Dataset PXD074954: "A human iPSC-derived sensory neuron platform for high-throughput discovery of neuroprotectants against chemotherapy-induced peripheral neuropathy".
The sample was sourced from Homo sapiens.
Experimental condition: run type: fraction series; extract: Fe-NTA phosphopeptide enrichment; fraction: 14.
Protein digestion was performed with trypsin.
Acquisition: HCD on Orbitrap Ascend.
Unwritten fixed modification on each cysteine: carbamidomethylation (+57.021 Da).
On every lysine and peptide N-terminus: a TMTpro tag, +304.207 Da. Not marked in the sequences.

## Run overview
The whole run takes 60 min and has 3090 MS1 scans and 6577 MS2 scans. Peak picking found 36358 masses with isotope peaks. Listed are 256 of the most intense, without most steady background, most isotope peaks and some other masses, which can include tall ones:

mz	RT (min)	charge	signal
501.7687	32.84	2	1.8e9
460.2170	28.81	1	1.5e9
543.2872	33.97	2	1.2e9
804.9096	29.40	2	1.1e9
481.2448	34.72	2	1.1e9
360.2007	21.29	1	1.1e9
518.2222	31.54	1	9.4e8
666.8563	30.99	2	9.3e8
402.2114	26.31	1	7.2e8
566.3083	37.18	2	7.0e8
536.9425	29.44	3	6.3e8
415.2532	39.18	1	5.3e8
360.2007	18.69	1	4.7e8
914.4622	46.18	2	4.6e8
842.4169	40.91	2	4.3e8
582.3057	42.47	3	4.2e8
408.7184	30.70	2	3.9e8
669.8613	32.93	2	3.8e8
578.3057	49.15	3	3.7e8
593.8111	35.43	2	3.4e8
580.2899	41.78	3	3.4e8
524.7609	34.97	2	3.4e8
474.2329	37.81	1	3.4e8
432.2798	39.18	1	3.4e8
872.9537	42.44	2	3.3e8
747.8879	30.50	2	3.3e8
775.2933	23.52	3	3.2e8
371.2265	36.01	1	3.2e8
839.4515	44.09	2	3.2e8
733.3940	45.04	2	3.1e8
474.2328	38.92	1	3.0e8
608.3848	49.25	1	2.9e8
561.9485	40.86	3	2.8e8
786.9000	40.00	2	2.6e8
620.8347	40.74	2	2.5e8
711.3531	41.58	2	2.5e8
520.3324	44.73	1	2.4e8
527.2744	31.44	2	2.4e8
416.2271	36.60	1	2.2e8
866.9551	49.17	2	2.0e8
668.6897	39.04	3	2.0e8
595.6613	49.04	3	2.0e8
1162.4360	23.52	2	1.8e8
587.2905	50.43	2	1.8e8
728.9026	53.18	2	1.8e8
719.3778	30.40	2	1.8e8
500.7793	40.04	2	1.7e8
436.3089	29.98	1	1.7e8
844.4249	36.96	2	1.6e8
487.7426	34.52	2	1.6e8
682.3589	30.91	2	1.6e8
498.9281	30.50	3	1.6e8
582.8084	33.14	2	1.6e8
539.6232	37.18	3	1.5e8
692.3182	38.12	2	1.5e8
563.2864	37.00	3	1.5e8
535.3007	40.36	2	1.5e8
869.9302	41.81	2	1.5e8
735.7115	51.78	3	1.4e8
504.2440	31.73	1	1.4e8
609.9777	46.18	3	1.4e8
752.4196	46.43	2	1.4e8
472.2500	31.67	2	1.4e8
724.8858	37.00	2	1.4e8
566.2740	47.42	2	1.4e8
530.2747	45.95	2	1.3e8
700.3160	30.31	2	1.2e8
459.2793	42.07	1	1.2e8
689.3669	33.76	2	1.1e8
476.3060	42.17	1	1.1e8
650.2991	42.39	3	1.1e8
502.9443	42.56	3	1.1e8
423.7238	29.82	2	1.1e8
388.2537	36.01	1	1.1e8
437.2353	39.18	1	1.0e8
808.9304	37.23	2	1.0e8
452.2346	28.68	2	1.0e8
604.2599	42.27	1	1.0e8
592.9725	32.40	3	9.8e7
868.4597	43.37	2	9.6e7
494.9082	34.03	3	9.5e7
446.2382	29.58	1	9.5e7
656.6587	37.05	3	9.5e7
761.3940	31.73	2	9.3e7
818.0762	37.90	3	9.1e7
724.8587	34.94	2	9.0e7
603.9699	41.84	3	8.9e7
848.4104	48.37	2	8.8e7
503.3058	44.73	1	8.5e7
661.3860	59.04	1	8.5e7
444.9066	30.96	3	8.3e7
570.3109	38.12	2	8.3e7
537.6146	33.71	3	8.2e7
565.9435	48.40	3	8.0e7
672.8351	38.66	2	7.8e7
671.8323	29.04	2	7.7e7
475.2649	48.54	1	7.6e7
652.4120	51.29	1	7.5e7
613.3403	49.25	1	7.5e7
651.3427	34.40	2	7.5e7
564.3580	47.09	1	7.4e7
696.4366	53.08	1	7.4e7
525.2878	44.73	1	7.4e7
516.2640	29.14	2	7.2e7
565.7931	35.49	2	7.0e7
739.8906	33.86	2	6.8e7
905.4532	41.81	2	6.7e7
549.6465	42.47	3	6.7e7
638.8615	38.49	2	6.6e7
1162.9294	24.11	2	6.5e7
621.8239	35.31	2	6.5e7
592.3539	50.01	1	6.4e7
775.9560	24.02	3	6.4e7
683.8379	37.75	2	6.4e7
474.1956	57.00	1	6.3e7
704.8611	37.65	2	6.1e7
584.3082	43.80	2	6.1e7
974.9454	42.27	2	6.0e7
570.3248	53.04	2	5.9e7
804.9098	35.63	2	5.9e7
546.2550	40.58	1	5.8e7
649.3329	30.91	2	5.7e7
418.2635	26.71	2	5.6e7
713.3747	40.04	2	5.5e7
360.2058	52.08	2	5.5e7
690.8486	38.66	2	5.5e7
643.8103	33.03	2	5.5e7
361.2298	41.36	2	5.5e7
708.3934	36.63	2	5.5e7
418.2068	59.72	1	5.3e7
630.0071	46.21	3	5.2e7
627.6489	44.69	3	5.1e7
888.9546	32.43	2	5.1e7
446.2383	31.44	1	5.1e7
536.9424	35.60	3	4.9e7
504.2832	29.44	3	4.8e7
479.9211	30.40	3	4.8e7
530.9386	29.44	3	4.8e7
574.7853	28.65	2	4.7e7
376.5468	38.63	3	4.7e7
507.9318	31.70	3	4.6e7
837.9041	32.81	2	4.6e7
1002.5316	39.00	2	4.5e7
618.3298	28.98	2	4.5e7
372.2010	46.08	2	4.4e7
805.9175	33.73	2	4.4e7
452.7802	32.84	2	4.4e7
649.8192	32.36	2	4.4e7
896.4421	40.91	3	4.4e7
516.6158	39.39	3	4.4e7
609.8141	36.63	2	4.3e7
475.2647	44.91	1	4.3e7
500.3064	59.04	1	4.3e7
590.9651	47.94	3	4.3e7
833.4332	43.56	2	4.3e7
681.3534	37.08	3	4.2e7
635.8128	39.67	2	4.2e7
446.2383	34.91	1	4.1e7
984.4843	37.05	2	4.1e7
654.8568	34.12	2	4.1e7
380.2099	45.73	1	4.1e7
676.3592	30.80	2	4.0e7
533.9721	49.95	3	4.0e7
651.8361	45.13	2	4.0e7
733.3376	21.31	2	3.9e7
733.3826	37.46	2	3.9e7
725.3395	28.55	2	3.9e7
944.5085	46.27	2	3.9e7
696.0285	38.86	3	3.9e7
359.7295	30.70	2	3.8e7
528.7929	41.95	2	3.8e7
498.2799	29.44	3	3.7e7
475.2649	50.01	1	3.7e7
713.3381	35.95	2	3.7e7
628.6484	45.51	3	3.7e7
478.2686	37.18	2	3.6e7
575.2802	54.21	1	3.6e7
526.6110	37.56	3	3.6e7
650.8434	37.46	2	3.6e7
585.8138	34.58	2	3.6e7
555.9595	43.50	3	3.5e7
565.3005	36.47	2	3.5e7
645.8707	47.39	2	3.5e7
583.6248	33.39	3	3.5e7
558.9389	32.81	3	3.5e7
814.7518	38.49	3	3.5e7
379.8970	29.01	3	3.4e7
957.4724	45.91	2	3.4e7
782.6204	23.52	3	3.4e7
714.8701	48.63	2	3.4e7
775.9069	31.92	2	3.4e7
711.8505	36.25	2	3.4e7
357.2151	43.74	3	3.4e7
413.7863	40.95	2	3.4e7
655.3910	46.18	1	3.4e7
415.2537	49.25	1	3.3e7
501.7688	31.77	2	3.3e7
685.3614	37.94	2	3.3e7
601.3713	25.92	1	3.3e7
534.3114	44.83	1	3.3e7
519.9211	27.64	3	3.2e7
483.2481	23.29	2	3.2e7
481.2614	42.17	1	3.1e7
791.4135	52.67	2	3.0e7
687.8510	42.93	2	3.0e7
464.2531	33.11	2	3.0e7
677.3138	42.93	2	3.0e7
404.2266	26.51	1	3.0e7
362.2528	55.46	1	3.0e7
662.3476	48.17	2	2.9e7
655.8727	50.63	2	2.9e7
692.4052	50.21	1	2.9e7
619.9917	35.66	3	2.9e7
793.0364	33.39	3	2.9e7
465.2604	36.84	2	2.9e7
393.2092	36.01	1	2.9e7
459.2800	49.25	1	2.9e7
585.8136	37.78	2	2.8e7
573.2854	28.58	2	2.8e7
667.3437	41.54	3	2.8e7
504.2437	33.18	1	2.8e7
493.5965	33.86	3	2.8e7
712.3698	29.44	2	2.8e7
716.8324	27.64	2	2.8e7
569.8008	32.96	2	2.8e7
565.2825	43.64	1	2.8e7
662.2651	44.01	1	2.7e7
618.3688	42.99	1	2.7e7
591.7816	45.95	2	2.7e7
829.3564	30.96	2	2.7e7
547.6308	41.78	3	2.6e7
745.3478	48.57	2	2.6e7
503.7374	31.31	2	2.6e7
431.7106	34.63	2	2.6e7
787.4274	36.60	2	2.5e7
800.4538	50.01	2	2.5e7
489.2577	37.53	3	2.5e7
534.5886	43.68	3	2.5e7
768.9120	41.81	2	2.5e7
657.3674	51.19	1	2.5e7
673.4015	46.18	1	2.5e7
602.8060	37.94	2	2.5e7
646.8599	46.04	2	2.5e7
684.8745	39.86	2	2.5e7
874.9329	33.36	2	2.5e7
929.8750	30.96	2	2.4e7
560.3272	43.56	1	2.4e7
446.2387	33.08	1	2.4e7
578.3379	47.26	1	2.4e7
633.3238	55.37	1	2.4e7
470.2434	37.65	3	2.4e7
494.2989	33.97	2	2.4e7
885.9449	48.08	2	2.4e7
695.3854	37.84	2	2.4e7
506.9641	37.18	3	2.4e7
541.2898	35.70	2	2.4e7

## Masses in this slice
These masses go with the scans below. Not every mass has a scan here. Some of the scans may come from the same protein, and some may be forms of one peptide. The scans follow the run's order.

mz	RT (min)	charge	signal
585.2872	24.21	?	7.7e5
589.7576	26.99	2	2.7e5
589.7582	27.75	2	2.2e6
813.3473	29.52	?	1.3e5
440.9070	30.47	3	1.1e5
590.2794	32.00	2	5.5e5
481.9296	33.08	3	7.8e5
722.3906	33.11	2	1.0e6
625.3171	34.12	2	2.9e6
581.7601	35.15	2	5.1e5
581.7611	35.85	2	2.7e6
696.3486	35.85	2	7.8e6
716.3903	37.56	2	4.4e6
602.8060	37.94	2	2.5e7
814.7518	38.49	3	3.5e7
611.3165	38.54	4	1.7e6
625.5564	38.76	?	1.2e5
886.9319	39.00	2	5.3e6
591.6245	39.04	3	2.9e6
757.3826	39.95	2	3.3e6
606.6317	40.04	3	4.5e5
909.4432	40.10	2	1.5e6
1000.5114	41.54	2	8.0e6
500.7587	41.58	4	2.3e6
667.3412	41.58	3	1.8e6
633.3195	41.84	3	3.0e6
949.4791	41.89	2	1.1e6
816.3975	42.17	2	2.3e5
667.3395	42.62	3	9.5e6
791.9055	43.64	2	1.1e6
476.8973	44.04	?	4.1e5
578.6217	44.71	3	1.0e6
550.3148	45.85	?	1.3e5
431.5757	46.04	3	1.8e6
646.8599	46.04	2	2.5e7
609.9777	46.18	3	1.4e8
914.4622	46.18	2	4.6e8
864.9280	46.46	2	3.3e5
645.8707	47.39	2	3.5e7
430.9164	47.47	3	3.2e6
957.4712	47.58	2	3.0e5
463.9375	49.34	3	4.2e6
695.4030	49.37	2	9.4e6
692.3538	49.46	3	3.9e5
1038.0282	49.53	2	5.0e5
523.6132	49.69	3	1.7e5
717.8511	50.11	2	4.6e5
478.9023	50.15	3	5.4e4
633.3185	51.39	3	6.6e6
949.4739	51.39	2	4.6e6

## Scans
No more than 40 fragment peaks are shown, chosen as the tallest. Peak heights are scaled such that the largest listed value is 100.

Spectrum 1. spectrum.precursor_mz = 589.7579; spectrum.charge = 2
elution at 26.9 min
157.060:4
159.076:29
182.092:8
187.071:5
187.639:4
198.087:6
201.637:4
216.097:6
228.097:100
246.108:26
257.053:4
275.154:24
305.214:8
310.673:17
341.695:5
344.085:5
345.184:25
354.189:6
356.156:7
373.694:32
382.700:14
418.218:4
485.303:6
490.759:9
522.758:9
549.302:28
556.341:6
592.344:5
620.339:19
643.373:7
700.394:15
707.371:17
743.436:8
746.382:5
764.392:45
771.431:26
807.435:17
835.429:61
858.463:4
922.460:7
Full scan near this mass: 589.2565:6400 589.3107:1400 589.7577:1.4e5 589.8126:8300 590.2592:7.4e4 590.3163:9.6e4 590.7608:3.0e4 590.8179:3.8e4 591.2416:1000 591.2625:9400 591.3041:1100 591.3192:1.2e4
Peak annotations:
257.053	y2+
344.085	y3+
549.302	b2+
620.339	b3+
707.371	b4+
764.392	b5+
835.429	b6+
922.460	b7+
159.076	y2-H3PO4+
246.108	y3-H3PO4+
485.303	b2-CH4SO+
556.341	b3-CH4SO+
643.373	b4-CH4SO+
700.394	b5-CH4SO+
746.382	b5-H2O+
771.431	b6-CH4SO+
858.463	b7-CH4SO+
592.344	a3+
807.435	a6+
198.087	int ASG-H2O
216.097	int ASG
305.214	cleaved tag
Possible identities:
  PM(+15.99)ASGASS(+79.97)A (99%)

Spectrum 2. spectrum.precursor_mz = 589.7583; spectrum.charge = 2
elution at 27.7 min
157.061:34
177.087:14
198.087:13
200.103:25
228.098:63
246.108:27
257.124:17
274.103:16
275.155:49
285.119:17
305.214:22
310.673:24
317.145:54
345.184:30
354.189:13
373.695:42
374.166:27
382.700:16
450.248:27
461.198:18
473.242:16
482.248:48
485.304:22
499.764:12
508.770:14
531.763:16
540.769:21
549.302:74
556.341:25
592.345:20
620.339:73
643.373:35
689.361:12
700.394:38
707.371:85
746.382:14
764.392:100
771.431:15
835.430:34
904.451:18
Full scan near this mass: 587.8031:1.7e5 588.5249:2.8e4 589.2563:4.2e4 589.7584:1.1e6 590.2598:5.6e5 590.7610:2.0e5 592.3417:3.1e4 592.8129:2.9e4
The same precursor as scan 1. A modification may sit on another residue here, which would move the fragments between the two sites. Shared peaks include that scan's b2+, b3+, b4+, b5+ and b6+.
Peak annotations:
177.087	y2+
549.302	b2+
620.339	b3+
707.371	b4+
764.392	b5+
835.430	b6+
246.108	y3-H3PO4+
317.145	y4-H3PO4+
374.166	y5-H3PO4+
461.198	y6-H3PO4+
485.304	b2-CH4SO+
556.341	b3-CH4SO+
643.373	b4-CH4SO+
689.361	b4-H2O+
700.394	b5-CH4SO+
746.382	b5-H2O+
771.431	b6-CH4SO+
904.451	b7-H3PO4+
592.345	a3+
540.769	parent-H3PO4++
305.214	cleaved tag
Possible identities:
  PM(+15.99)ASGAS(+79.97)SA (95%)

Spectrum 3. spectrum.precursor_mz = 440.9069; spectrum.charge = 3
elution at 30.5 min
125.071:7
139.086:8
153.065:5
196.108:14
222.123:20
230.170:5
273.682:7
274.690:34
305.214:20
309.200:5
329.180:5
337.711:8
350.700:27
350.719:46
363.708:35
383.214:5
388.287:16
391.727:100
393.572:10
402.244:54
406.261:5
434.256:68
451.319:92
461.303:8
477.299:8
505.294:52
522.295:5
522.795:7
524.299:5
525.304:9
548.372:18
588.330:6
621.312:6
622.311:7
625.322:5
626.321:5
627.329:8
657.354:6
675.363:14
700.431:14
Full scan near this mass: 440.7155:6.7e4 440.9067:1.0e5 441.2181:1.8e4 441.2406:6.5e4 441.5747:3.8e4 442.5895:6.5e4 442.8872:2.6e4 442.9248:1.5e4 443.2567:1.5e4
Peak annotations: none made
Possible identities: unassigned

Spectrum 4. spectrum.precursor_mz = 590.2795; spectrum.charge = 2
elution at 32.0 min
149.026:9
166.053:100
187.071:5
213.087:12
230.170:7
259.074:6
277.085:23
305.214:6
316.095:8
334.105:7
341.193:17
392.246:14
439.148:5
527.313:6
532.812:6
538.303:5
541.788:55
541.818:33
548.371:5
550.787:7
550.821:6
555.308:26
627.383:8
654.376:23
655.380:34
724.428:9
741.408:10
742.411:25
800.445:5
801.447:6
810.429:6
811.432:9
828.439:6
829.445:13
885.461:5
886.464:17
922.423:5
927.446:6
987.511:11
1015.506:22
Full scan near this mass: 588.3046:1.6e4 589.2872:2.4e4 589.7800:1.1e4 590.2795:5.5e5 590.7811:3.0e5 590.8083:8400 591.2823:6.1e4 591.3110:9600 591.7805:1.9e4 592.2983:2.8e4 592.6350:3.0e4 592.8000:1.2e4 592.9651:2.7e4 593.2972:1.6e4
Peak annotations:
166.053	y1+
439.148	y4+
392.246	b1+
555.308	b2+
654.376	b3+
741.408	b4+
828.439	b5+
885.461	b6+
277.085	y2-H2O+
334.105	y3-H2O+
810.429	b5-H2O+
527.313	a2+
800.445	a5+
305.214	cleaved tag
Possible identities:
  SYVSSGEM(+15.99) (99%)

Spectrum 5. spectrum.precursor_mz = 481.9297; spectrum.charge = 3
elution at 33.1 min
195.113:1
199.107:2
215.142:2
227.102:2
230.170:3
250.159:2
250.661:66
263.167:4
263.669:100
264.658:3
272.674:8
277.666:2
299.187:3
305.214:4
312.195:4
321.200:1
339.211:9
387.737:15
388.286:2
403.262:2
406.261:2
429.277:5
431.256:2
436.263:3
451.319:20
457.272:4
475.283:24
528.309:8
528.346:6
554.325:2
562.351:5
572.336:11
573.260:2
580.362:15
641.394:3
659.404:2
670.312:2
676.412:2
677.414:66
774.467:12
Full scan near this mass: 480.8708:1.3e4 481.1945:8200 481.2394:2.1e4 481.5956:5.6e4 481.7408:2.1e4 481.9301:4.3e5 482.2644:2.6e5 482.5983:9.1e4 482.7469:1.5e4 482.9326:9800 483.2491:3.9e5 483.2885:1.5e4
Peak annotations:
451.319	y1+
580.362	y2+
677.414	y3+
339.211	y3++
774.467	y4+
387.737	y4++
436.263	y5++
406.261	b1+
573.260	b2+
670.312	b3+
562.351	y2-H2O+
659.404	y3-H2O+
475.283	b2-H3PO4+
572.336	b3-H3PO4+
195.113	int PP
199.107	int PE-CO
227.102	int PE
305.214	cleaved tag
Possible identities:
  TS(+79.97)PPPEK (98%)

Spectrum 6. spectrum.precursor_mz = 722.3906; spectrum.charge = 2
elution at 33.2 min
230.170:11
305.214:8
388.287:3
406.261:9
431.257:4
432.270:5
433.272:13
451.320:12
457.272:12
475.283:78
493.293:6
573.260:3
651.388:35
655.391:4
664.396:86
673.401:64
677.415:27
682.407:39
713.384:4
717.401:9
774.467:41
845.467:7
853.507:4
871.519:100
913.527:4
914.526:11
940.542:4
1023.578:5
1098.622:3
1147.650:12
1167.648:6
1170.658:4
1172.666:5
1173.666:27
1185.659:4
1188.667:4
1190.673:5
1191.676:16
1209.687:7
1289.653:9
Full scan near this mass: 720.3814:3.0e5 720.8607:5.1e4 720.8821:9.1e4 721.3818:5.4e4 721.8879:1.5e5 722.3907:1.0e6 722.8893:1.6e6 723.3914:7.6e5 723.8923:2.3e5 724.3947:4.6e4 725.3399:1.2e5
Same neutral mass as scan 5, in a different charge state and at about the same time. Shared peaks include scan 5's b1+, b2+, y1+, y3+ and y4+.
Peak annotations:
451.320	y1+
677.415	y3+
774.467	y4+
871.519	y5+
406.261	b1+
573.260	b2+
853.507	y5-H2O+
940.542	y6-H3PO4+
475.283	b2-H3PO4+
673.401	parent-H3PO4++
713.384	parent-H2O++
305.214	cleaved tag
Possible identities:
  TS(+79.97)PPPEK (99%)

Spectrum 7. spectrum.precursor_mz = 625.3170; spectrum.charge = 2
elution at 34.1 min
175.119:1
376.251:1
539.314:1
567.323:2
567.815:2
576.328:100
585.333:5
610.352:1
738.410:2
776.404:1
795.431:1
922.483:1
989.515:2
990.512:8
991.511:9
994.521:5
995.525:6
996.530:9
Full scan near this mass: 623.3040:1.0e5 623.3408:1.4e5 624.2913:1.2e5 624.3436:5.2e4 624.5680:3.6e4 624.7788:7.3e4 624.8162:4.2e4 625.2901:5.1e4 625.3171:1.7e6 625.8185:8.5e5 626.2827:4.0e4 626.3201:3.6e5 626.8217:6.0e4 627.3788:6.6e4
Peak annotations:
175.119	y1+
376.251	b1+
539.314	b2+
610.352	b3+
738.410	b4+
795.431	b5+
776.404	y7-H3PO4+
576.328	parent-H3PO4++
Possible identities:
  AYAQGIS(+79.97)R (99%)

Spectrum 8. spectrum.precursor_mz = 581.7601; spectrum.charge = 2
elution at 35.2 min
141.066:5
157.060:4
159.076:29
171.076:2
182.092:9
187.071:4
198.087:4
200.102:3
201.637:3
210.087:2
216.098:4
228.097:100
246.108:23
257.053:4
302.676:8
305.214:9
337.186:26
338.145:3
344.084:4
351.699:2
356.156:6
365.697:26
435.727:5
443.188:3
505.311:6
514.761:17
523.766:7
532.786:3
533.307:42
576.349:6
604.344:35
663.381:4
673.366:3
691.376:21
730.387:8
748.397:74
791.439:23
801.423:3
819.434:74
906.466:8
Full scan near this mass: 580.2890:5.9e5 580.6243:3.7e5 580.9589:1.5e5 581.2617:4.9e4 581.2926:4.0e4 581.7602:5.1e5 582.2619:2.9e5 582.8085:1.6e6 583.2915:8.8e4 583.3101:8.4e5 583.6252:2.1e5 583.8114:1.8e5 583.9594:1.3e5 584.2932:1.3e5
Relative to scan 1, the neutral mass is about 16.00 Da lighter. Recurring here: scan 1's y2+ and y3+. Shifted by that mass: that scan's b2+ to 533.307, b3+ to 604.344, b4+ to 691.376, b5+ to 748.397, b6+ to 819.434.
Peak annotations:
257.053	y2+
344.084	y3+
533.307	b2+
604.344	b3+
691.376	b4+
748.397	b5+
819.434	b6+
906.466	b7+
159.076	y2-H3PO4+
246.108	y3-H3PO4+
673.366	b4-H2O+
730.387	b5-H2O+
801.423	b6-H2O+
505.311	a2+
576.349	a3+
663.381	a4+
791.439	a6+
198.087	int ASG-H2O
216.098	int ASG
305.214	cleaved tag
Possible identities:
  PMASGASS(+79.97)A (99%)

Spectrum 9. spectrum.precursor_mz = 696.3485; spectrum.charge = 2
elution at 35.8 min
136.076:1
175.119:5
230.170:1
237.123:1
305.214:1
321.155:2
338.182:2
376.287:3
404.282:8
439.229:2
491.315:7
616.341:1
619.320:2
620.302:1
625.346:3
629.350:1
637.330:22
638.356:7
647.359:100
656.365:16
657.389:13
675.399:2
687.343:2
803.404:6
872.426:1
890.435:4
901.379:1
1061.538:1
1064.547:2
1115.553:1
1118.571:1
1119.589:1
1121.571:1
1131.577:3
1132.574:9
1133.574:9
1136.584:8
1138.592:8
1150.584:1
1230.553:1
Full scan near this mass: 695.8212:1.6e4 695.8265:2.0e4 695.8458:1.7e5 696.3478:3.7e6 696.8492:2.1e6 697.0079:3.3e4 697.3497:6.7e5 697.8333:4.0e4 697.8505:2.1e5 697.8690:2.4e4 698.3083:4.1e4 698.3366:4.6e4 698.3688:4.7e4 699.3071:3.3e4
Peak annotations:
175.119	y1+
338.182	y2+
439.229	y3+
637.330	y5+
901.379	y7+
404.282	b1+
491.315	b2+
321.155	y2-NH3+
619.320	y5-H2O+
620.302	y5-NH3+
803.404	y7-H3PO4+
890.435	y8-H3PO4+
657.389	b4-H3PO4+
1119.589	b8-H3PO4+
376.287	a1+
647.359	parent-H3PO4++
687.343	parent-H2O++
136.076	Y immonium
305.214	cleaved tag
Possible identities:
  VSPS(+79.97)PTTYR (99%)

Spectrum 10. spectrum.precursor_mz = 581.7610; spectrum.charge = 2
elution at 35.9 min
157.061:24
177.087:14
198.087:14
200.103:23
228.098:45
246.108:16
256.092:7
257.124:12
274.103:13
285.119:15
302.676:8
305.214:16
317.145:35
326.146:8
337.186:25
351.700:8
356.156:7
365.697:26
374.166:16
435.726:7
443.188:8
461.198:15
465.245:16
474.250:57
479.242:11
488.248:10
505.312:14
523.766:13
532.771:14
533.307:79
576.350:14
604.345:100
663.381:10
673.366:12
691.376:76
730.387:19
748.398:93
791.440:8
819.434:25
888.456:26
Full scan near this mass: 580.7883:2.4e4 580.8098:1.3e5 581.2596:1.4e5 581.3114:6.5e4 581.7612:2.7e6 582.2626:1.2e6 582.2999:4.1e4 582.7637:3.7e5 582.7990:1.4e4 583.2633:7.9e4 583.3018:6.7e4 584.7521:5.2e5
Same precursor as scan 8. A modification may sit on another residue here, which would move the fragments between the two sites. Recurring here: scan 8's b2+, b3+, b4+, b5+ and b6+.
Peak annotations:
177.087	y2+
533.307	b2+
604.345	b3+
691.376	b4+
748.398	b5+
819.434	b6+
246.108	y3-H3PO4+
317.145	y4-H3PO4+
374.166	y5-H3PO4+
461.198	y6-H3PO4+
673.366	b4-H2O+
730.387	b5-H2O+
888.456	b7-H3PO4+
505.312	a2+
576.350	a3+
663.381	a4+
791.440	a6+
532.771	parent-H3PO4++
305.214	cleaved tag
Possible identities:
  PMASGAS(+79.97)SA (95%)

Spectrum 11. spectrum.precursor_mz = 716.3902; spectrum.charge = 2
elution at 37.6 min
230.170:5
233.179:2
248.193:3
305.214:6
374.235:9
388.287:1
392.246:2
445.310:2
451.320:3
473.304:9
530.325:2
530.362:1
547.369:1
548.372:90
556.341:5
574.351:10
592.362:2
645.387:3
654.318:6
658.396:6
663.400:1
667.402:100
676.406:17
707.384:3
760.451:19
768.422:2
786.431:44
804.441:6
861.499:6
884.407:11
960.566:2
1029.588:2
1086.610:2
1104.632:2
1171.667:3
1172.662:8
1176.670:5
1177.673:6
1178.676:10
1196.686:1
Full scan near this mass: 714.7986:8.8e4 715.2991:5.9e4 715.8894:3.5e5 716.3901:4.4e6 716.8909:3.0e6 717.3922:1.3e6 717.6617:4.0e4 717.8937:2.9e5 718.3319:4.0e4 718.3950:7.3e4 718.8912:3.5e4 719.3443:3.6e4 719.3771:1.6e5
Peak annotations:
451.320	y1+
548.372	y2+
663.400	y3+
760.451	y4+
861.499	y5+
960.566	y6+
884.407	b5+
530.362	y2-H2O+
645.387	y3-H2O+
473.304	b2-H3PO4+
574.351	b3-H3PO4+
654.318	b3-H2O+
786.431	b5-H3PO4+
667.402	parent-H3PO4++
707.384	parent-H2O++
305.214	cleaved tag
Possible identities:
  S(+79.97)VTPDPK (99%)

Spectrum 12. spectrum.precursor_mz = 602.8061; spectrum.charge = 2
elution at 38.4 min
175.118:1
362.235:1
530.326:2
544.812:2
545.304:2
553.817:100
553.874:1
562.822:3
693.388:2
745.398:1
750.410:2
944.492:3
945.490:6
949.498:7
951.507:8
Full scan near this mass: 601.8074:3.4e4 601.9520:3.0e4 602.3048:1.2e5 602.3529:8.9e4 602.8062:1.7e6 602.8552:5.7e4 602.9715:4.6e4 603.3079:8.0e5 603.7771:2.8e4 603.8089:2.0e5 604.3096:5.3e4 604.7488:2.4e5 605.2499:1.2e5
Peak annotations:
175.118	y1+
362.235	b1+
530.326	b3+
693.388	b4+
750.410	b5+
745.398	y7-H3PO4+
553.817	parent-H3PO4++
Possible identities:
  GPAYGLS(+79.97)R (99%)

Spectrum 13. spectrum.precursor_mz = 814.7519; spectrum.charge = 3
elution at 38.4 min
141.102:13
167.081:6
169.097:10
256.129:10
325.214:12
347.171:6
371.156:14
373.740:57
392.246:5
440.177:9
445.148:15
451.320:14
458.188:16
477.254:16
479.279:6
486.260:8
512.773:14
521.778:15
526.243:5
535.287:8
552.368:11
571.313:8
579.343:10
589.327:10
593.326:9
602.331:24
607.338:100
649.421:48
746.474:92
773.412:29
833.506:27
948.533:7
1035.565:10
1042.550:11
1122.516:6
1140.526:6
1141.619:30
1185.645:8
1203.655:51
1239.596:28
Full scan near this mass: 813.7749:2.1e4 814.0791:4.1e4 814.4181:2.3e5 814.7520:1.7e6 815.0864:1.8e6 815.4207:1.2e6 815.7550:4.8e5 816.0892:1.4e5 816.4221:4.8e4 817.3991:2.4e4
Peak annotations:
451.320	y1+
552.368	y2+
649.421	y3+
325.214	y3++
746.474	y4+
373.740	y4++
833.506	y5+
948.533	y6+
1035.565	y7+
1203.655	y9+
602.331	y9++
392.246	b1+
479.279	b2+
607.338	b3+
1140.526	b8+
1239.596	b9+
1185.645	y9-H2O+
593.326	y9-H2O++
589.327	b3-H2O+
773.412	b5-H3PO4+
1042.550	b8-H3PO4+
1122.516	b8-H2O+
1141.619	b9-H3PO4+
579.343	a3+
141.102	int PA-CO
169.097	int PA
256.129	int PAS
371.156	int PASD
458.188	int PASDS
Possible identities:
  SSQPS(+79.97)PTAVPASDSPPTK (99%)

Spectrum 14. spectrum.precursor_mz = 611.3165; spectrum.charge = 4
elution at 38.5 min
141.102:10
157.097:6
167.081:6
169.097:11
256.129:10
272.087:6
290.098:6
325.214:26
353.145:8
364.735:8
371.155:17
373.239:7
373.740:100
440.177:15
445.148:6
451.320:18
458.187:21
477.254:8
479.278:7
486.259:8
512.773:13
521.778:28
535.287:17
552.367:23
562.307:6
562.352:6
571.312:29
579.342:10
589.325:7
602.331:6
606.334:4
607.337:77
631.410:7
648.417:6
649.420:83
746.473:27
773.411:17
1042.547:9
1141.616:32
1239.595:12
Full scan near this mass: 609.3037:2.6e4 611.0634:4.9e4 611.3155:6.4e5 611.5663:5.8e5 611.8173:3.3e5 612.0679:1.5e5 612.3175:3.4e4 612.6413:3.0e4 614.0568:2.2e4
Same neutral mass as scan 13, in a different charge state and at about the same time. The peaks in common include scan 13's b9+, y1+, y2+, y3+, y3++, y4+, y4++ and y9++.
Peak annotations:
451.320	y1+
552.367	y2+
649.420	y3+
325.214	y3++
746.473	y4+
373.740	y4++
602.331	y9++
479.278	b2+
607.337	b3+
1239.595	b9+
631.410	y3-H2O+
364.735	y4-H2O++
589.325	b3-H2O+
773.411	b5-H3PO4+
1042.547	b8-H3PO4+
1141.616	b9-H3PO4+
579.342	a3+
141.102	int PA-CO
169.097	int PA
256.129	int PAS
272.087	int SDS-H2O
290.098	int SDS
371.155	int PASD
458.187	int PASDS
Possible identities:
  SSQPS(+79.97)PTAVPASDSPPTK (95%)

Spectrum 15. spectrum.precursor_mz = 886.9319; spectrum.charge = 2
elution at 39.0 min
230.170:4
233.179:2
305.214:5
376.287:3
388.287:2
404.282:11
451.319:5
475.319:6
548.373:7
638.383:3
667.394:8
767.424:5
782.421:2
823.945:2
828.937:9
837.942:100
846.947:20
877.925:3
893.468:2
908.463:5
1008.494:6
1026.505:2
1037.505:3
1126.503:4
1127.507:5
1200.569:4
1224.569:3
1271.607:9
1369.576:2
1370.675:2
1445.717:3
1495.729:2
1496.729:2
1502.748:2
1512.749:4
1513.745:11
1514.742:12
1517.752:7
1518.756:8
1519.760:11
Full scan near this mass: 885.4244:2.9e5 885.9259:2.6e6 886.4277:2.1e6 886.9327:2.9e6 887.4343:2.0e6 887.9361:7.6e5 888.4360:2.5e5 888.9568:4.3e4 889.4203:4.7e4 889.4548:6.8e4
Peak annotations:
451.319	y1+
667.394	y3+
782.421	y4+
1369.576	y9+
404.282	b1+
475.319	b2+
638.383	b3+
767.424	b4+
908.463	y6-H3PO4+
1037.505	y7-H3PO4+
1200.569	y8-H3PO4+
1271.607	y9-H3PO4+
893.468	b6-H3PO4+
1008.494	b7-H3PO4+
1224.569	b9-H3PO4+
376.287	a1+
837.942	parent-H3PO4++
877.925	parent-H2O++
305.214	cleaved tag
Possible identities:
  VAYEGS(+79.97)DSEK (99%)

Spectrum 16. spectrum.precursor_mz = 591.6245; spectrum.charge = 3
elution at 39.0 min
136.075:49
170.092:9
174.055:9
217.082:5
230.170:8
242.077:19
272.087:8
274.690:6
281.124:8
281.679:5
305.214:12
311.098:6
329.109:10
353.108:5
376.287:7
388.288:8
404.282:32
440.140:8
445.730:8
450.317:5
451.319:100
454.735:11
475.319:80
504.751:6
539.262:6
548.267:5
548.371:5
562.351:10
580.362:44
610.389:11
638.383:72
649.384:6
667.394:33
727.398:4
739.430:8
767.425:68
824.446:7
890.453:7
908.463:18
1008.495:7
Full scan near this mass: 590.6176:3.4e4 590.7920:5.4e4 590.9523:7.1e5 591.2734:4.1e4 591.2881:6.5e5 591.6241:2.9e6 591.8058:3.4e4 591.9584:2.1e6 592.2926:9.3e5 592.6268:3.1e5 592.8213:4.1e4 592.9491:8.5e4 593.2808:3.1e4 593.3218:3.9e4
Same neutral mass as scan 15, at another charge and at about the same time. The peaks in common include scan 15's b1+, b2+, b3+, b4+, y1+ and y3+.
Peak annotations:
451.319	y1+
580.362	y2+
667.394	y3+
404.282	b1+
475.319	b2+
638.383	b3+
767.425	b4+
824.446	b5+
562.351	y2-H2O+
281.679	y2-H2O++
649.384	y3-H2O+
908.463	y6-H3PO4+
454.735	y6-H3PO4++
1008.495	b7-H3PO4+
376.287	a1+
610.389	a3+
739.430	a4+
217.082	int SE
136.075	Y immonium
305.214	cleaved tag
Possible identities:
  VAYEGS(+79.97)DSEK (98%)

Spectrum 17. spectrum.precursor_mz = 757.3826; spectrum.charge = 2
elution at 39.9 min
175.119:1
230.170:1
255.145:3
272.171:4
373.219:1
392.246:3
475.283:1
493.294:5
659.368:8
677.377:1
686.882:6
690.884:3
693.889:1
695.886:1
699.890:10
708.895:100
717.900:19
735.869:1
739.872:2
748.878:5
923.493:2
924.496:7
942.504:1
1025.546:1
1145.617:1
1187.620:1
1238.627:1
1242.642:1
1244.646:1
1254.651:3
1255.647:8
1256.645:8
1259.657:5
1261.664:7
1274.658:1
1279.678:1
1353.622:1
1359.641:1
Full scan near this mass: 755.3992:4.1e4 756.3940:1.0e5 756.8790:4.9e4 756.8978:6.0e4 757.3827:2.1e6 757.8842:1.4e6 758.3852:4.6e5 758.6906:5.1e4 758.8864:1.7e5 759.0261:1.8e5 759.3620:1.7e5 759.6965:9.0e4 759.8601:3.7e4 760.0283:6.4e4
Peak annotations:
175.119	y1+
272.171	y2+
373.219	y3+
392.246	b1+
493.294	b2+
677.377	b4+
255.145	y2-NH3+
923.493	y9-H3PO4+
475.283	b2-H2O+
659.368	b4-H2O+
Possible identities:
  STPSPS(+79.97)SLTPR (55%)
  STPSPSS(+79.97)LTPR (30%)
  STPS(+79.97)PSSLTPR (10%)

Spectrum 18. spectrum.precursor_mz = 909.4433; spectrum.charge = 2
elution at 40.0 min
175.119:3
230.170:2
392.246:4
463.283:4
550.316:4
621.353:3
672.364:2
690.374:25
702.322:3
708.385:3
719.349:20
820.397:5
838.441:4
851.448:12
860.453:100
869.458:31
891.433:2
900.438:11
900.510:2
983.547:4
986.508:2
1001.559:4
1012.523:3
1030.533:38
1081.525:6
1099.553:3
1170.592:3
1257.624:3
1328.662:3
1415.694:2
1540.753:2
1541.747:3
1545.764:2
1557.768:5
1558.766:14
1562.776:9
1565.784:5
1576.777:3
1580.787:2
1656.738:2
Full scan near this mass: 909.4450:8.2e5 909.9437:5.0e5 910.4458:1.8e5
Peak annotations:
175.119	y1+
719.349	y6+
820.397	y7+
1030.533	y9+
392.246	b1+
463.283	b2+
550.316	b3+
621.353	b4+
702.322	y6-NH3+
1012.523	y9-H2O+
1170.592	y11-H3PO4+
1257.624	y12-H3PO4+
1328.662	y13-H3PO4+
690.374	b5-H3PO4+
900.510	b7-H3PO4+
1001.559	b8-H3PO4+
1081.525	b8-H2O+
860.453	parent-H3PO4++
900.438	parent-H2O++
Possible identities:
  SASAS(+79.97)PLTPCSVTR (99%)

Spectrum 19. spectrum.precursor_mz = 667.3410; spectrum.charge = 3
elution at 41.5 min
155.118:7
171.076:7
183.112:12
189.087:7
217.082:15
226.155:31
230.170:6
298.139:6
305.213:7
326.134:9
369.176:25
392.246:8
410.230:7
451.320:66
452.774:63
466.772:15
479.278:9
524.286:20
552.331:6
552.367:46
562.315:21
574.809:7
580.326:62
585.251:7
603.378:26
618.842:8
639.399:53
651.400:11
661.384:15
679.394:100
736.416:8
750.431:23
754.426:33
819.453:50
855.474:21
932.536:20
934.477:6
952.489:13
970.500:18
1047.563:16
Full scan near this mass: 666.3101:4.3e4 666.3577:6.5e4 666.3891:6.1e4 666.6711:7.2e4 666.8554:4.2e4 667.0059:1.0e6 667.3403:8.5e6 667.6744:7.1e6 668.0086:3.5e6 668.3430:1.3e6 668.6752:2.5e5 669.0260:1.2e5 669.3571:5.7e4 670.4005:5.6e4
Peak annotations:
451.320	y1+
552.367	y2+
639.399	y3+
754.426	y4+
855.474	y5+
970.500	y6+
392.246	b1+
479.278	b2+
580.326	b3+
679.394	b4+
750.431	b5+
736.416	y4-H2O+
952.489	y6-H2O+
562.315	b3-H2O+
661.384	b4-H2O+
819.453	b6-H3PO4+
932.536	b7-H3PO4+
1047.563	b8-H3PO4+
552.331	a3+
651.400	a4+
171.076	int ST-H2O
189.087	int ST
217.082	int DT
305.213	cleaved tag
Possible identities:
  SSTVAS(+79.97)LDTDSTK (99%)

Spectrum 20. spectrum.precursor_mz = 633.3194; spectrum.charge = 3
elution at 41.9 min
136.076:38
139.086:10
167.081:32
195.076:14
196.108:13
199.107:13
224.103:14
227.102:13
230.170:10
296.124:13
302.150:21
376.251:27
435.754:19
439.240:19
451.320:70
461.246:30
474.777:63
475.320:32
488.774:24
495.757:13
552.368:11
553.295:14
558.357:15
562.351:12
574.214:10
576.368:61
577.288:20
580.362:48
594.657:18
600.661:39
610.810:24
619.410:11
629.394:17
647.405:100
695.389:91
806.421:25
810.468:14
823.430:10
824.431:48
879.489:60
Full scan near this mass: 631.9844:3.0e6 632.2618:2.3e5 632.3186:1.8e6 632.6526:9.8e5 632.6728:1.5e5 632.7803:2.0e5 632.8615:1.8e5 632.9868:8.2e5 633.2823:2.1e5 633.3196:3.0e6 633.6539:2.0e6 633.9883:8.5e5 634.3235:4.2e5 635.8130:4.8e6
Peak annotations:
451.320	y1+
580.362	y2+
695.389	y3+
824.431	y4+
461.246	y5++
376.251	b1+
475.320	b2+
576.368	b3+
647.405	b4+
810.468	b5+
562.351	y2-H2O+
806.421	y4-H2O+
495.757	y6-H3PO4++
577.288	y7-H3PO4++
558.357	b3-H2O+
629.394	b4-H2O+
879.489	b6-H3PO4+
619.410	a4+
600.661	parent-H3PO4+++
199.107	int PE-CO
227.102	int PE
136.076	Y immonium
Possible identities:
  AVTAYS(+79.97)PEDEK (99%)

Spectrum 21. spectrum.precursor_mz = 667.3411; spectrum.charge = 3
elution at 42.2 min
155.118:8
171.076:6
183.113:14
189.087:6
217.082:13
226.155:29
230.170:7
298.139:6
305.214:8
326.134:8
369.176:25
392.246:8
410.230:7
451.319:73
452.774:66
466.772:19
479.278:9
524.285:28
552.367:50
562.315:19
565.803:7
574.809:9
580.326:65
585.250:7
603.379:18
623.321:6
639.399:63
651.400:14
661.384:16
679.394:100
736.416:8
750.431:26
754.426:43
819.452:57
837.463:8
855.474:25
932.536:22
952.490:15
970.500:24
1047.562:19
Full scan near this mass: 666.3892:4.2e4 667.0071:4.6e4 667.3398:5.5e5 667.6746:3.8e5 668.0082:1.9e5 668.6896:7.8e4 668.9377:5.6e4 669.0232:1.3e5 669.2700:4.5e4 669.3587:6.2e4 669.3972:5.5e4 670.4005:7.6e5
The same precursor as scan 19. The peaks in common include scan 19's b4+, b5+, y1+, y2+, y3+, y4+, y5+ and y6+.
Peak annotations:
451.319	y1+
552.367	y2+
639.399	y3+
754.426	y4+
855.474	y5+
970.500	y6+
392.246	b1+
479.278	b2+
580.326	b3+
679.394	b4+
750.431	b5+
736.416	y4-H2O+
837.463	y5-H2O+
952.490	y6-H2O+
562.315	b3-H2O+
661.384	b4-H2O+
819.452	b6-H3PO4+
932.536	b7-H3PO4+
1047.562	b8-H3PO4+
651.400	a4+
171.076	int ST-H2O
189.087	int ST
217.082	int DT
305.214	cleaved tag
Possible identities:
  SSTVAS(+79.97)LDTDSTK (99%)

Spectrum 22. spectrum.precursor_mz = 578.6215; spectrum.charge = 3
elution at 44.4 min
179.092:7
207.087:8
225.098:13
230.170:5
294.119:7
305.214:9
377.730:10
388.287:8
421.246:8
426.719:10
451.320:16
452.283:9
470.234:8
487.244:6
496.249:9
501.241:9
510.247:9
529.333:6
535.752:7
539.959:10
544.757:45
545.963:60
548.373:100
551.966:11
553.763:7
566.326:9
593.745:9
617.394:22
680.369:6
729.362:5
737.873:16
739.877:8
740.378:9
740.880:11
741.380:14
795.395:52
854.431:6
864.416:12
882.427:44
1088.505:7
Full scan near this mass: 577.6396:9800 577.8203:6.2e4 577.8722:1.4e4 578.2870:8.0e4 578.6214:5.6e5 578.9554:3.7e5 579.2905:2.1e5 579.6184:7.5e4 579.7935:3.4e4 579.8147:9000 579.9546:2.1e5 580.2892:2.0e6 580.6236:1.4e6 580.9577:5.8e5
Peak annotations:
451.320	y1+
548.373	y2+
426.719	y4++
470.234	y5++
452.283	b1+
566.326	b2+
680.369	b3+
795.395	b4+
882.427	b5+
510.247	b6++
593.745	b7++
617.394	y3-H3PO4+
377.730	y4-H3PO4++
421.246	y5-H3PO4++
864.416	b5-H2O+
501.241	b6-H2O++
1088.505	b7-H3PO4+
544.757	b7-H3PO4++
854.431	a5+
545.963	parent-H3PO4+++
207.087	int SH-H2O
225.098	int SH
305.214	cleaved tag
Possible identities:
  FNNDSHS(+79.97)PK (99%)

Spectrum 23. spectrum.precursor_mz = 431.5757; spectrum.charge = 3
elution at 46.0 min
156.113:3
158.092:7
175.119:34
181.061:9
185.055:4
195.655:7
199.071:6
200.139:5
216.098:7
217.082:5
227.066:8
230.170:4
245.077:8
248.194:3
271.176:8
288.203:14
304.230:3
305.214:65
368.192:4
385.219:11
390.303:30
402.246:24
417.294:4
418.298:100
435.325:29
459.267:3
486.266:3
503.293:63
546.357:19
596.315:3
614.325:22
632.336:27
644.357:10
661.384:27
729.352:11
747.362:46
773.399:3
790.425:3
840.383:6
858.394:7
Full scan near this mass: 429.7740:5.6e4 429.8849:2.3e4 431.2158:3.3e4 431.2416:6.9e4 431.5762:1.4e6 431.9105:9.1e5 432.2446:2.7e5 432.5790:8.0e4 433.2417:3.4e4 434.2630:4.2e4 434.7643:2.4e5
Peak annotations:
175.119	y1+
288.203	y2+
402.246	y3+
503.293	y4+
632.336	y5+
747.362	y6+
418.298	b1+
546.357	b2+
661.384	b3+
790.425	b4+
158.092	y1-NH3+
271.176	y2-NH3+
385.219	y3-NH3+
486.266	y4-NH3+
614.325	y5-H2O+
729.352	y6-H2O+
858.394	y7-NH3+
644.357	b3-NH3+
773.399	b4-NH3+
390.303	a1+
216.098	int TN
217.082	int DE-CO
227.066	int DE-H2O
245.077	int DE
305.214	cleaved tag
Possible identities:
  LQDETNLR (99%)

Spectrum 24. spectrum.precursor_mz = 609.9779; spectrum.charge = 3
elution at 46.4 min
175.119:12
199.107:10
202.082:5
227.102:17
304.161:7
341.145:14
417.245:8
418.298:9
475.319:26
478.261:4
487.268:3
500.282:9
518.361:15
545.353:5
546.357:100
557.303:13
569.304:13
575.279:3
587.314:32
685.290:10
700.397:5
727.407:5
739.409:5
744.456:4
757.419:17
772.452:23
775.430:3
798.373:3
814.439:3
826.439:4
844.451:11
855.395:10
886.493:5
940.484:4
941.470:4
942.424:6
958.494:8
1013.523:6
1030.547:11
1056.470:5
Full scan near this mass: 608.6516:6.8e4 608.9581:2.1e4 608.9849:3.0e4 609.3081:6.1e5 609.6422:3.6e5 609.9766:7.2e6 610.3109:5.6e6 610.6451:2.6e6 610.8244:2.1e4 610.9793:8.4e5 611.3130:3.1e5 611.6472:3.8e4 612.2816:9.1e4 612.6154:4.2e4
Peak annotations:
175.119	y1+
304.161	y2+
417.245	y3+
685.290	y5+
798.373	y6+
855.395	y7+
942.424	y8+
1056.470	y9+
418.298	b1+
475.319	b2+
546.357	b3+
772.452	b5+
886.493	b6+
1030.547	b8+
500.282	y4-H3PO4+
587.314	y5-H3PO4+
700.397	y6-H3PO4+
757.419	y7-H3PO4+
844.451	y8-H3PO4+
958.494	y9-H3PO4+
1013.523	b8-NH3+
518.361	a3+
744.456	a5+
199.107	int PE-CO
202.082	int NS
227.102	int PE
341.145	int PEN
Possible identities:
  LGAPENSGIST(+79.97)LER (85%)
  LGAPENSGIS(+79.97)TLER (15%)

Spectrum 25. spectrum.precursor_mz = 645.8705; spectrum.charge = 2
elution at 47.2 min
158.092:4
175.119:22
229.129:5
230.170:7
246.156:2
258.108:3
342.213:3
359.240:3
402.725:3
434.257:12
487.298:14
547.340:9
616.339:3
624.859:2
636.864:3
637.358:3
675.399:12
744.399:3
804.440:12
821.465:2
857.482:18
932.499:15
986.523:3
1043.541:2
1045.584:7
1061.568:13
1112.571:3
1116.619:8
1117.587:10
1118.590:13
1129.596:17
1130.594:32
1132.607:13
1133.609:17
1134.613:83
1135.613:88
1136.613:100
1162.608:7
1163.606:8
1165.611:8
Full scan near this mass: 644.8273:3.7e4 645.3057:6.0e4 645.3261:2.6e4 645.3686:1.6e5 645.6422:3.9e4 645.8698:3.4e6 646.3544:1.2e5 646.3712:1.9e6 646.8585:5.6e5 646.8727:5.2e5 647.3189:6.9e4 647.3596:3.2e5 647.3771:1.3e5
Peak annotations:
175.119	y1+
246.156	y2+
359.240	y3+
487.298	y4+
616.339	y5+
744.399	y6+
857.482	y7+
434.257	b1+
547.340	b2+
675.399	b3+
804.440	b4+
932.499	b5+
1045.584	b6+
1116.619	b7+
158.092	y1-NH3+
229.129	y2-NH3+
342.213	y3-NH3+
636.864	parent-H2O++
637.358	parent-NH3++
Possible identities:
  ELQEQLAR (99%)

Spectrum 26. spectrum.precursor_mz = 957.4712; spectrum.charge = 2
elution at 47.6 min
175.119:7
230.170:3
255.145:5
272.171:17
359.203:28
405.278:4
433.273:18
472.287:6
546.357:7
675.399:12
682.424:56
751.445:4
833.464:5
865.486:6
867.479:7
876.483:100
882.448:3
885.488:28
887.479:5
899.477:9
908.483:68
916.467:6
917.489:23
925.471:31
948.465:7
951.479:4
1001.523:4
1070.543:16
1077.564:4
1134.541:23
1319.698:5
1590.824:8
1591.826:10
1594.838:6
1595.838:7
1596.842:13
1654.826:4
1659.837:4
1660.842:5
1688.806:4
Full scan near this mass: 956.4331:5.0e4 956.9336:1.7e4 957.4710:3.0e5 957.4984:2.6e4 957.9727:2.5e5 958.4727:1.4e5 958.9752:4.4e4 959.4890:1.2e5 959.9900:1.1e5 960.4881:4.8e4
Peak annotations:
175.119	y1+
272.171	y2+
359.203	y3+
472.287	y4+
682.424	y6+
433.273	b1+
546.357	b2+
675.399	b3+
951.479	b5+
255.145	y2-NH3+
751.445	y7-H3PO4+
865.486	y8-H3PO4+
887.479	b5-CH4SO+
1001.523	b6-CH4SO+
1134.541	b7-H3PO4+
405.278	a1+
908.483	parent-H3PO4++
925.471	parent-CH4SO++
948.465	parent-H2O++
Possible identities:
  QLEM(+15.99)ENS(+79.97)PLLSPR (99%)

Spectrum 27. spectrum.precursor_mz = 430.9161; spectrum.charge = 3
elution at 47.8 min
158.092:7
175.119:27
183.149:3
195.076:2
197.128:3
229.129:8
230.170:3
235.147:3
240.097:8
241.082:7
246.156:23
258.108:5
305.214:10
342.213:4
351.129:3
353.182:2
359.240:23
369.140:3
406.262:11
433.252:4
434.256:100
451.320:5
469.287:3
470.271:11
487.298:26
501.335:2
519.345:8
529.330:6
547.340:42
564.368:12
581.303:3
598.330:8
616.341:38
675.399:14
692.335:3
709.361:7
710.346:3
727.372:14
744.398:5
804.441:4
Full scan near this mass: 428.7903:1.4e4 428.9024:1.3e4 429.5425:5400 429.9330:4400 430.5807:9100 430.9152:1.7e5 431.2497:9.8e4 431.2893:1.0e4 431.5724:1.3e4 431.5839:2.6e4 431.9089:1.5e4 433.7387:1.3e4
The same neutral mass as scan 25, in a different charge state. The peaks in common include that scan's b3+, b4+, y1+, y2+, y3+, y4+, y5+ and y6+.
Peak annotations:
175.119	y1+
246.156	y2+
359.240	y3+
487.298	y4+
616.341	y5+
744.398	y6+
434.256	b1+
547.340	b2+
675.399	b3+
804.441	b4+
158.092	y1-NH3+
229.129	y2-NH3+
342.213	y3-NH3+
469.287	y4-H2O+
470.271	y4-NH3+
598.330	y5-H2O+
727.372	y6-NH3+
529.330	b2-H2O+
406.262	a1+
519.345	a2+
240.097	int QE-H2O
258.108	int QE
305.214	cleaved tag
Possible identities:
  ELQEQLAR (99%)

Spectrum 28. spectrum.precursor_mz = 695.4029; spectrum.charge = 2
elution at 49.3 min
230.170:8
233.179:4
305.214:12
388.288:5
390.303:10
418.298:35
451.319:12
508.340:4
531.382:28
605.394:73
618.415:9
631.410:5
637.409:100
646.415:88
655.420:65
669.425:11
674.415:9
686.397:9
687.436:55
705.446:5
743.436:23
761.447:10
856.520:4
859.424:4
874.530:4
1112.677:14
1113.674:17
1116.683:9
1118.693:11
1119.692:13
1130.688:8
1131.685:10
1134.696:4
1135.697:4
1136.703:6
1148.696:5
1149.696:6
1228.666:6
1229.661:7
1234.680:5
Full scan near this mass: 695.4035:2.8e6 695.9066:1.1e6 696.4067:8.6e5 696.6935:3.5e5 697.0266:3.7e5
Peak annotations:
451.319	y1+
508.340	y2+
605.394	y3+
859.424	y5+
418.298	b1+
531.382	b2+
618.415	b3+
674.415	y4-H3PO4+
761.447	y5-H3PO4+
874.530	y6-H3PO4+
687.436	b4-H3PO4+
390.303	a1+
646.415	parent-H3PO4++
686.397	parent-H2O++
305.214	cleaved tag
Possible identities:
  LLSS(+79.97)PGK (90%)
  LISS(+79.97)PGK (10%)

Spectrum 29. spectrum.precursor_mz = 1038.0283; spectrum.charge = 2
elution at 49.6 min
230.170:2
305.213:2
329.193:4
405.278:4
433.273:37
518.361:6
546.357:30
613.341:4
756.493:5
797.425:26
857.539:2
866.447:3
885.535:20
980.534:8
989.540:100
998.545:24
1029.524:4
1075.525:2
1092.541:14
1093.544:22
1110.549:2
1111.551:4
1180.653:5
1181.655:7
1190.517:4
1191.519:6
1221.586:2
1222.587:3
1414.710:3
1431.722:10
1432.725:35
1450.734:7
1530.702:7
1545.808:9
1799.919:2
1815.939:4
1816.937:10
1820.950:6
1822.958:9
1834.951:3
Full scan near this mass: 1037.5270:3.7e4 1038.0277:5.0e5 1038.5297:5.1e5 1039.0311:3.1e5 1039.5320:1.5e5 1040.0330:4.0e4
Peak annotations:
329.193	y3+
613.341	y6+
797.425	y8+
1190.517	y11+
433.273	b1+
546.357	b2+
756.493	b4+
885.535	b5+
866.447	y9-H3PO4+
1092.541	y11-H3PO4+
1221.586	y12-H3PO4+
1431.722	y14-H3PO4+
1180.653	b8-H3PO4+
405.278	a1+
518.361	a2+
857.539	a5+
305.213	cleaved tag
1181.655	b8-H3PO4+ isotope
1191.519	y11+ isotope
1222.587	y12-H3PO4+ isotope
Possible identities:
  QLPLEPES(+79.97)PSGQVGPR (99%)

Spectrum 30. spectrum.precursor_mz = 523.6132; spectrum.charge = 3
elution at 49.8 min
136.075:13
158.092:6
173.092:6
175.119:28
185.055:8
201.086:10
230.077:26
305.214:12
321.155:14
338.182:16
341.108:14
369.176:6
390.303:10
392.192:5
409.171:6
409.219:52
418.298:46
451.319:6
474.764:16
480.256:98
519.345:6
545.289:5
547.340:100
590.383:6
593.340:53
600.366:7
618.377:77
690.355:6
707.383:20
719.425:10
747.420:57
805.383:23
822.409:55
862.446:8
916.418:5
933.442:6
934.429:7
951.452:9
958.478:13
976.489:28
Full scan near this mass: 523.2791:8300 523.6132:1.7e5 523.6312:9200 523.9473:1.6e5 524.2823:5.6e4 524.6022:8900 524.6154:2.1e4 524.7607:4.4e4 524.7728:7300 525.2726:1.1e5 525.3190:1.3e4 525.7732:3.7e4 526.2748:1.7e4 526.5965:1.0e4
Peak annotations:
175.119	y1+
338.182	y2+
409.219	y3+
480.256	y4+
593.340	y5+
707.383	y6+
822.409	y7+
951.452	y8+
418.298	b1+
547.340	b2+
618.377	b3+
747.420	b4+
862.446	b5+
976.489	b6+
158.092	y1-NH3+
321.155	y2-NH3+
392.192	y3-NH3+
690.355	y6-NH3+
805.383	y7-NH3+
933.442	y8-H2O+
934.429	y8-NH3+
600.366	b3-H2O+
958.478	b6-H2O+
390.303	a1+
519.345	a2+
590.383	a3+
719.425	a4+
173.092	int EA-CO
201.086	int EA
230.077	int N(+0.98)N
136.075	Y immonium
305.214	cleaved tag
Possible identities:
  LEAEN(+0.98)NLAAYR (99%)

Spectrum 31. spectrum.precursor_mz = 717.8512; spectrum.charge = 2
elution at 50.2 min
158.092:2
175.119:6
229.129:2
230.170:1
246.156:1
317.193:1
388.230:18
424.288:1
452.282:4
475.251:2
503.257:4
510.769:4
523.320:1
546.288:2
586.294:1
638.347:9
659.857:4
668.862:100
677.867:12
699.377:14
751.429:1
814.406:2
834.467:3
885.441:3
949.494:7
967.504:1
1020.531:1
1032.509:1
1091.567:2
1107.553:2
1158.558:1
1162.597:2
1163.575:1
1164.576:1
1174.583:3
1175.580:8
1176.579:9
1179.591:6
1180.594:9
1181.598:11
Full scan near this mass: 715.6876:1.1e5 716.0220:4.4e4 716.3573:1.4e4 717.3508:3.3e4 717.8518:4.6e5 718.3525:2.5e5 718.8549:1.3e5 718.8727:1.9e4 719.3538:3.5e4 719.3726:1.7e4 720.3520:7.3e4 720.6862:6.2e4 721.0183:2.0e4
Peak annotations:
175.119	y1+
246.156	y2+
317.193	y3+
388.230	y4+
503.257	y5+
452.282	b1+
523.320	b2+
638.347	b3+
751.429	b4+
158.092	y1-NH3+
229.129	y2-NH3+
586.294	y6-H3PO4+
699.377	y7-H3PO4+
814.406	y8-H3PO4+
885.441	y9-H3PO4+
834.467	b5-H3PO4+
949.494	b6-H3PO4+
1020.531	b7-H3PO4+
1091.567	b8-H3PO4+
1162.597	b9-H3PO4+
424.288	a1+
668.862	parent-H3PO4++
Possible identities:
  FADLT(+79.97)DAAAR (99%)

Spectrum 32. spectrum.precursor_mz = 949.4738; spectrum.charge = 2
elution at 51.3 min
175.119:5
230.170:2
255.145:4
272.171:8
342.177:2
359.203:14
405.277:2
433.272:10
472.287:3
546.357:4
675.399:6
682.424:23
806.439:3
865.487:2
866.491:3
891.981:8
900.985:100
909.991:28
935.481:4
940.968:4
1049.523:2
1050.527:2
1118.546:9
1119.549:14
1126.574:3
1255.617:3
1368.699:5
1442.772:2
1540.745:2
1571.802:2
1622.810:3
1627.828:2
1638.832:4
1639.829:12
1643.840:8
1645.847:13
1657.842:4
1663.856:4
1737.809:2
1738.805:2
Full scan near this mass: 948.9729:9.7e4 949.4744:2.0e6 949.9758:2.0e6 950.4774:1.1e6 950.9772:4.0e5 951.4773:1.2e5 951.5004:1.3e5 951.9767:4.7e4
Relative to scan 26, this peptide measures about 15.99 Da lighter. Shared peaks include that scan's b1+, b2+, b3+, y1+, y2+, y3+, y4+ and y6+. Shifted by that mass: that scan's b5+ to 935.481.
Peak annotations:
175.119	y1+
272.171	y2+
359.203	y3+
472.287	y4+
682.424	y6+
433.272	b1+
546.357	b2+
675.399	b3+
806.439	b4+
935.481	b5+
1049.523	b6+
255.145	y2-NH3+
342.177	y3-NH3+
865.487	y8-H3PO4+
1118.546	b7-H3PO4+
405.277	a1+
940.968	parent-NH3++
1050.527	b6+ isotope
Possible identities:
  QLEMENS(+79.97)PLLSPR (99%)

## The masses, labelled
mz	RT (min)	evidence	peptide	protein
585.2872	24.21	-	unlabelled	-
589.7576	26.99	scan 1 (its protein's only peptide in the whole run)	PM(+15.99)ASGASS(+79.97)A	SLC44A1 (rests on one peptide)
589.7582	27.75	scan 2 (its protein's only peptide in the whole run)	PM(+15.99)ASGAS(+79.97)SA	SLC44A1 (rests on one peptide)
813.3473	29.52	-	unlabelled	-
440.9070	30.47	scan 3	unlabelled	-
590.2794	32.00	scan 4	SYVSSGEM(+15.99)	GFAP
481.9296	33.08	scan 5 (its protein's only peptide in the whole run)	TS(+79.97)PPPEK	NUCKS1 (rests on one peptide)
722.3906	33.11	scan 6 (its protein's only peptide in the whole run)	TS(+79.97)PPPEK	NUCKS1 (rests on one peptide)
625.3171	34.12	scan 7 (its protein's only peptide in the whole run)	AYAQGIS(+79.97)R	CS (rests on one peptide)
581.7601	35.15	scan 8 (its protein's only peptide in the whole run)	PMASGASS(+79.97)A	SLC44A1 (rests on one peptide)
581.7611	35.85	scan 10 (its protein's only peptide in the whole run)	PMASGAS(+79.97)SA	SLC44A1 (rests on one peptide)
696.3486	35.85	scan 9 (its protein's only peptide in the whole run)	VSPS(+79.97)PTTYR	BCR (rests on one peptide)
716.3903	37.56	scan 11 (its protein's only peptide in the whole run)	S(+79.97)VTPDPK	DEDD (rests on one peptide)
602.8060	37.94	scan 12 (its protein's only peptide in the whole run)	GPAYGLS(+79.97)R	TAGLN2 (rests on one peptide)
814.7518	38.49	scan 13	SSQPS(+79.97)PTAVPASDSPPTK	MAP7D1
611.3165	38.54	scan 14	SSQPS(+79.97)PTAVPASDSPPTK	MAP7D1
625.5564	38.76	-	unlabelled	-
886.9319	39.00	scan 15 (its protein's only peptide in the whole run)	VAYEGS(+79.97)DSEK	NTHL1 (rests on one peptide)
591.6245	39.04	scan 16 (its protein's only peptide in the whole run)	VAYEGS(+79.97)DSEK	NTHL1 (rests on one peptide)
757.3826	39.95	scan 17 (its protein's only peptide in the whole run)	STPSPS(+79.97)SLTPR (site uncertain)	PSRC1 (or a close relative) (rests on one peptide)
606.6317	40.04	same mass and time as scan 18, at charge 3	SASAS(+79.97)PLTPCSVTR	MAP7D1
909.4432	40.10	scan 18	SASAS(+79.97)PLTPCSVTR	MAP7D1
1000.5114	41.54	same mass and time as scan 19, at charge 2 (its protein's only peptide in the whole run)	SSTVAS(+79.97)LDTDSTK	ITGB1BP1 (rests on one peptide)
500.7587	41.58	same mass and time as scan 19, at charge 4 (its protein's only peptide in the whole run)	SSTVAS(+79.97)LDTDSTK	ITGB1BP1 (rests on one peptide)
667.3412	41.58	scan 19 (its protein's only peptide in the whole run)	SSTVAS(+79.97)LDTDSTK	ITGB1BP1 (rests on one peptide)
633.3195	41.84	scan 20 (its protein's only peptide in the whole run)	AVTAYS(+79.97)PEDEK	KIAA0513 (rests on one peptide)
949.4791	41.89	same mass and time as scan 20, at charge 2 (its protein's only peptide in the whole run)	AVTAYS(+79.97)PEDEK	KIAA0513 (rests on one peptide)
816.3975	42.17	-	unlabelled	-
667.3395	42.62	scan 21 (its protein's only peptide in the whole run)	SSTVAS(+79.97)LDTDSTK	ITGB1BP1 (rests on one peptide)
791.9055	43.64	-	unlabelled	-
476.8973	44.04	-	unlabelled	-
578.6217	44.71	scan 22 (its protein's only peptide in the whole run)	FNNDSHS(+79.97)PK	ARHGAP12 (rests on one peptide)
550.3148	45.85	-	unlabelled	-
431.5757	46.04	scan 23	LQDETNLR	GFAP
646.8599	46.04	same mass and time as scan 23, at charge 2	LQDETNLR	GFAP
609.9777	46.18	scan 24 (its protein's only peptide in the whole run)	LGAPENSGIST(+79.97)LER (site uncertain)	FARP1 (rests on one peptide)
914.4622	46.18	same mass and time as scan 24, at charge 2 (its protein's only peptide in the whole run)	LGAPENSGIST(+79.97)LER (site uncertain)	FARP1 (rests on one peptide)
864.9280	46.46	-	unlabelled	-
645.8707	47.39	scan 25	ELQEQLAR	GFAP
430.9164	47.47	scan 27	ELQEQLAR	GFAP
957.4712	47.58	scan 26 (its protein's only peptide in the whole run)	QLEM(+15.99)ENS(+79.97)PLLSPR	EPB41L5 (rests on one peptide)
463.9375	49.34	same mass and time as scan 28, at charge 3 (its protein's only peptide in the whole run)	LLSS(+79.97)PGK	SLC4A8 (or a close relative) (rests on one peptide)
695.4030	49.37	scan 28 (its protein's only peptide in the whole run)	LLSS(+79.97)PGK	SLC4A8 (or a close relative) (rests on one peptide)
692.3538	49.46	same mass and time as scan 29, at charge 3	QLPLEPES(+79.97)PSGQVGPR	MAP7D1
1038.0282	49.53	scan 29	QLPLEPES(+79.97)PSGQVGPR	MAP7D1
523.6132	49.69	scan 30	LEAEN(+0.98)NLAAYR	GFAP
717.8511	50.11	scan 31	FADLT(+79.97)DAAAR	GFAP
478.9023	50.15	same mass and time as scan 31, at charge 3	FADLT(+79.97)DAAAR	GFAP
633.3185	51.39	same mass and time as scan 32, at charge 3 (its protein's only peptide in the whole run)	QLEMENS(+79.97)PLLSPR	EPB41L5 (rests on one peptide)
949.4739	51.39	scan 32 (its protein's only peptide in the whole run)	QLEMENS(+79.97)PLLSPR	EPB41L5 (rests on one peptide)

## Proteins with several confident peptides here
- Scans 4, 23, 25, 27, 30 and 31: 5 peptides of Glial fibrillary acidic protein (GFAP, P14136). These scans cover residues 13-20, 155-173, 210-217 and 261-270 of its 432 residues.
- Scans 13, 14, 18 and 29: 3 peptides of MAP7 domain-containing protein 1 (MAP7D1, Q3KQU3). These scans cover residues 63-78, 112-129 and 364-377 of its 841 residues.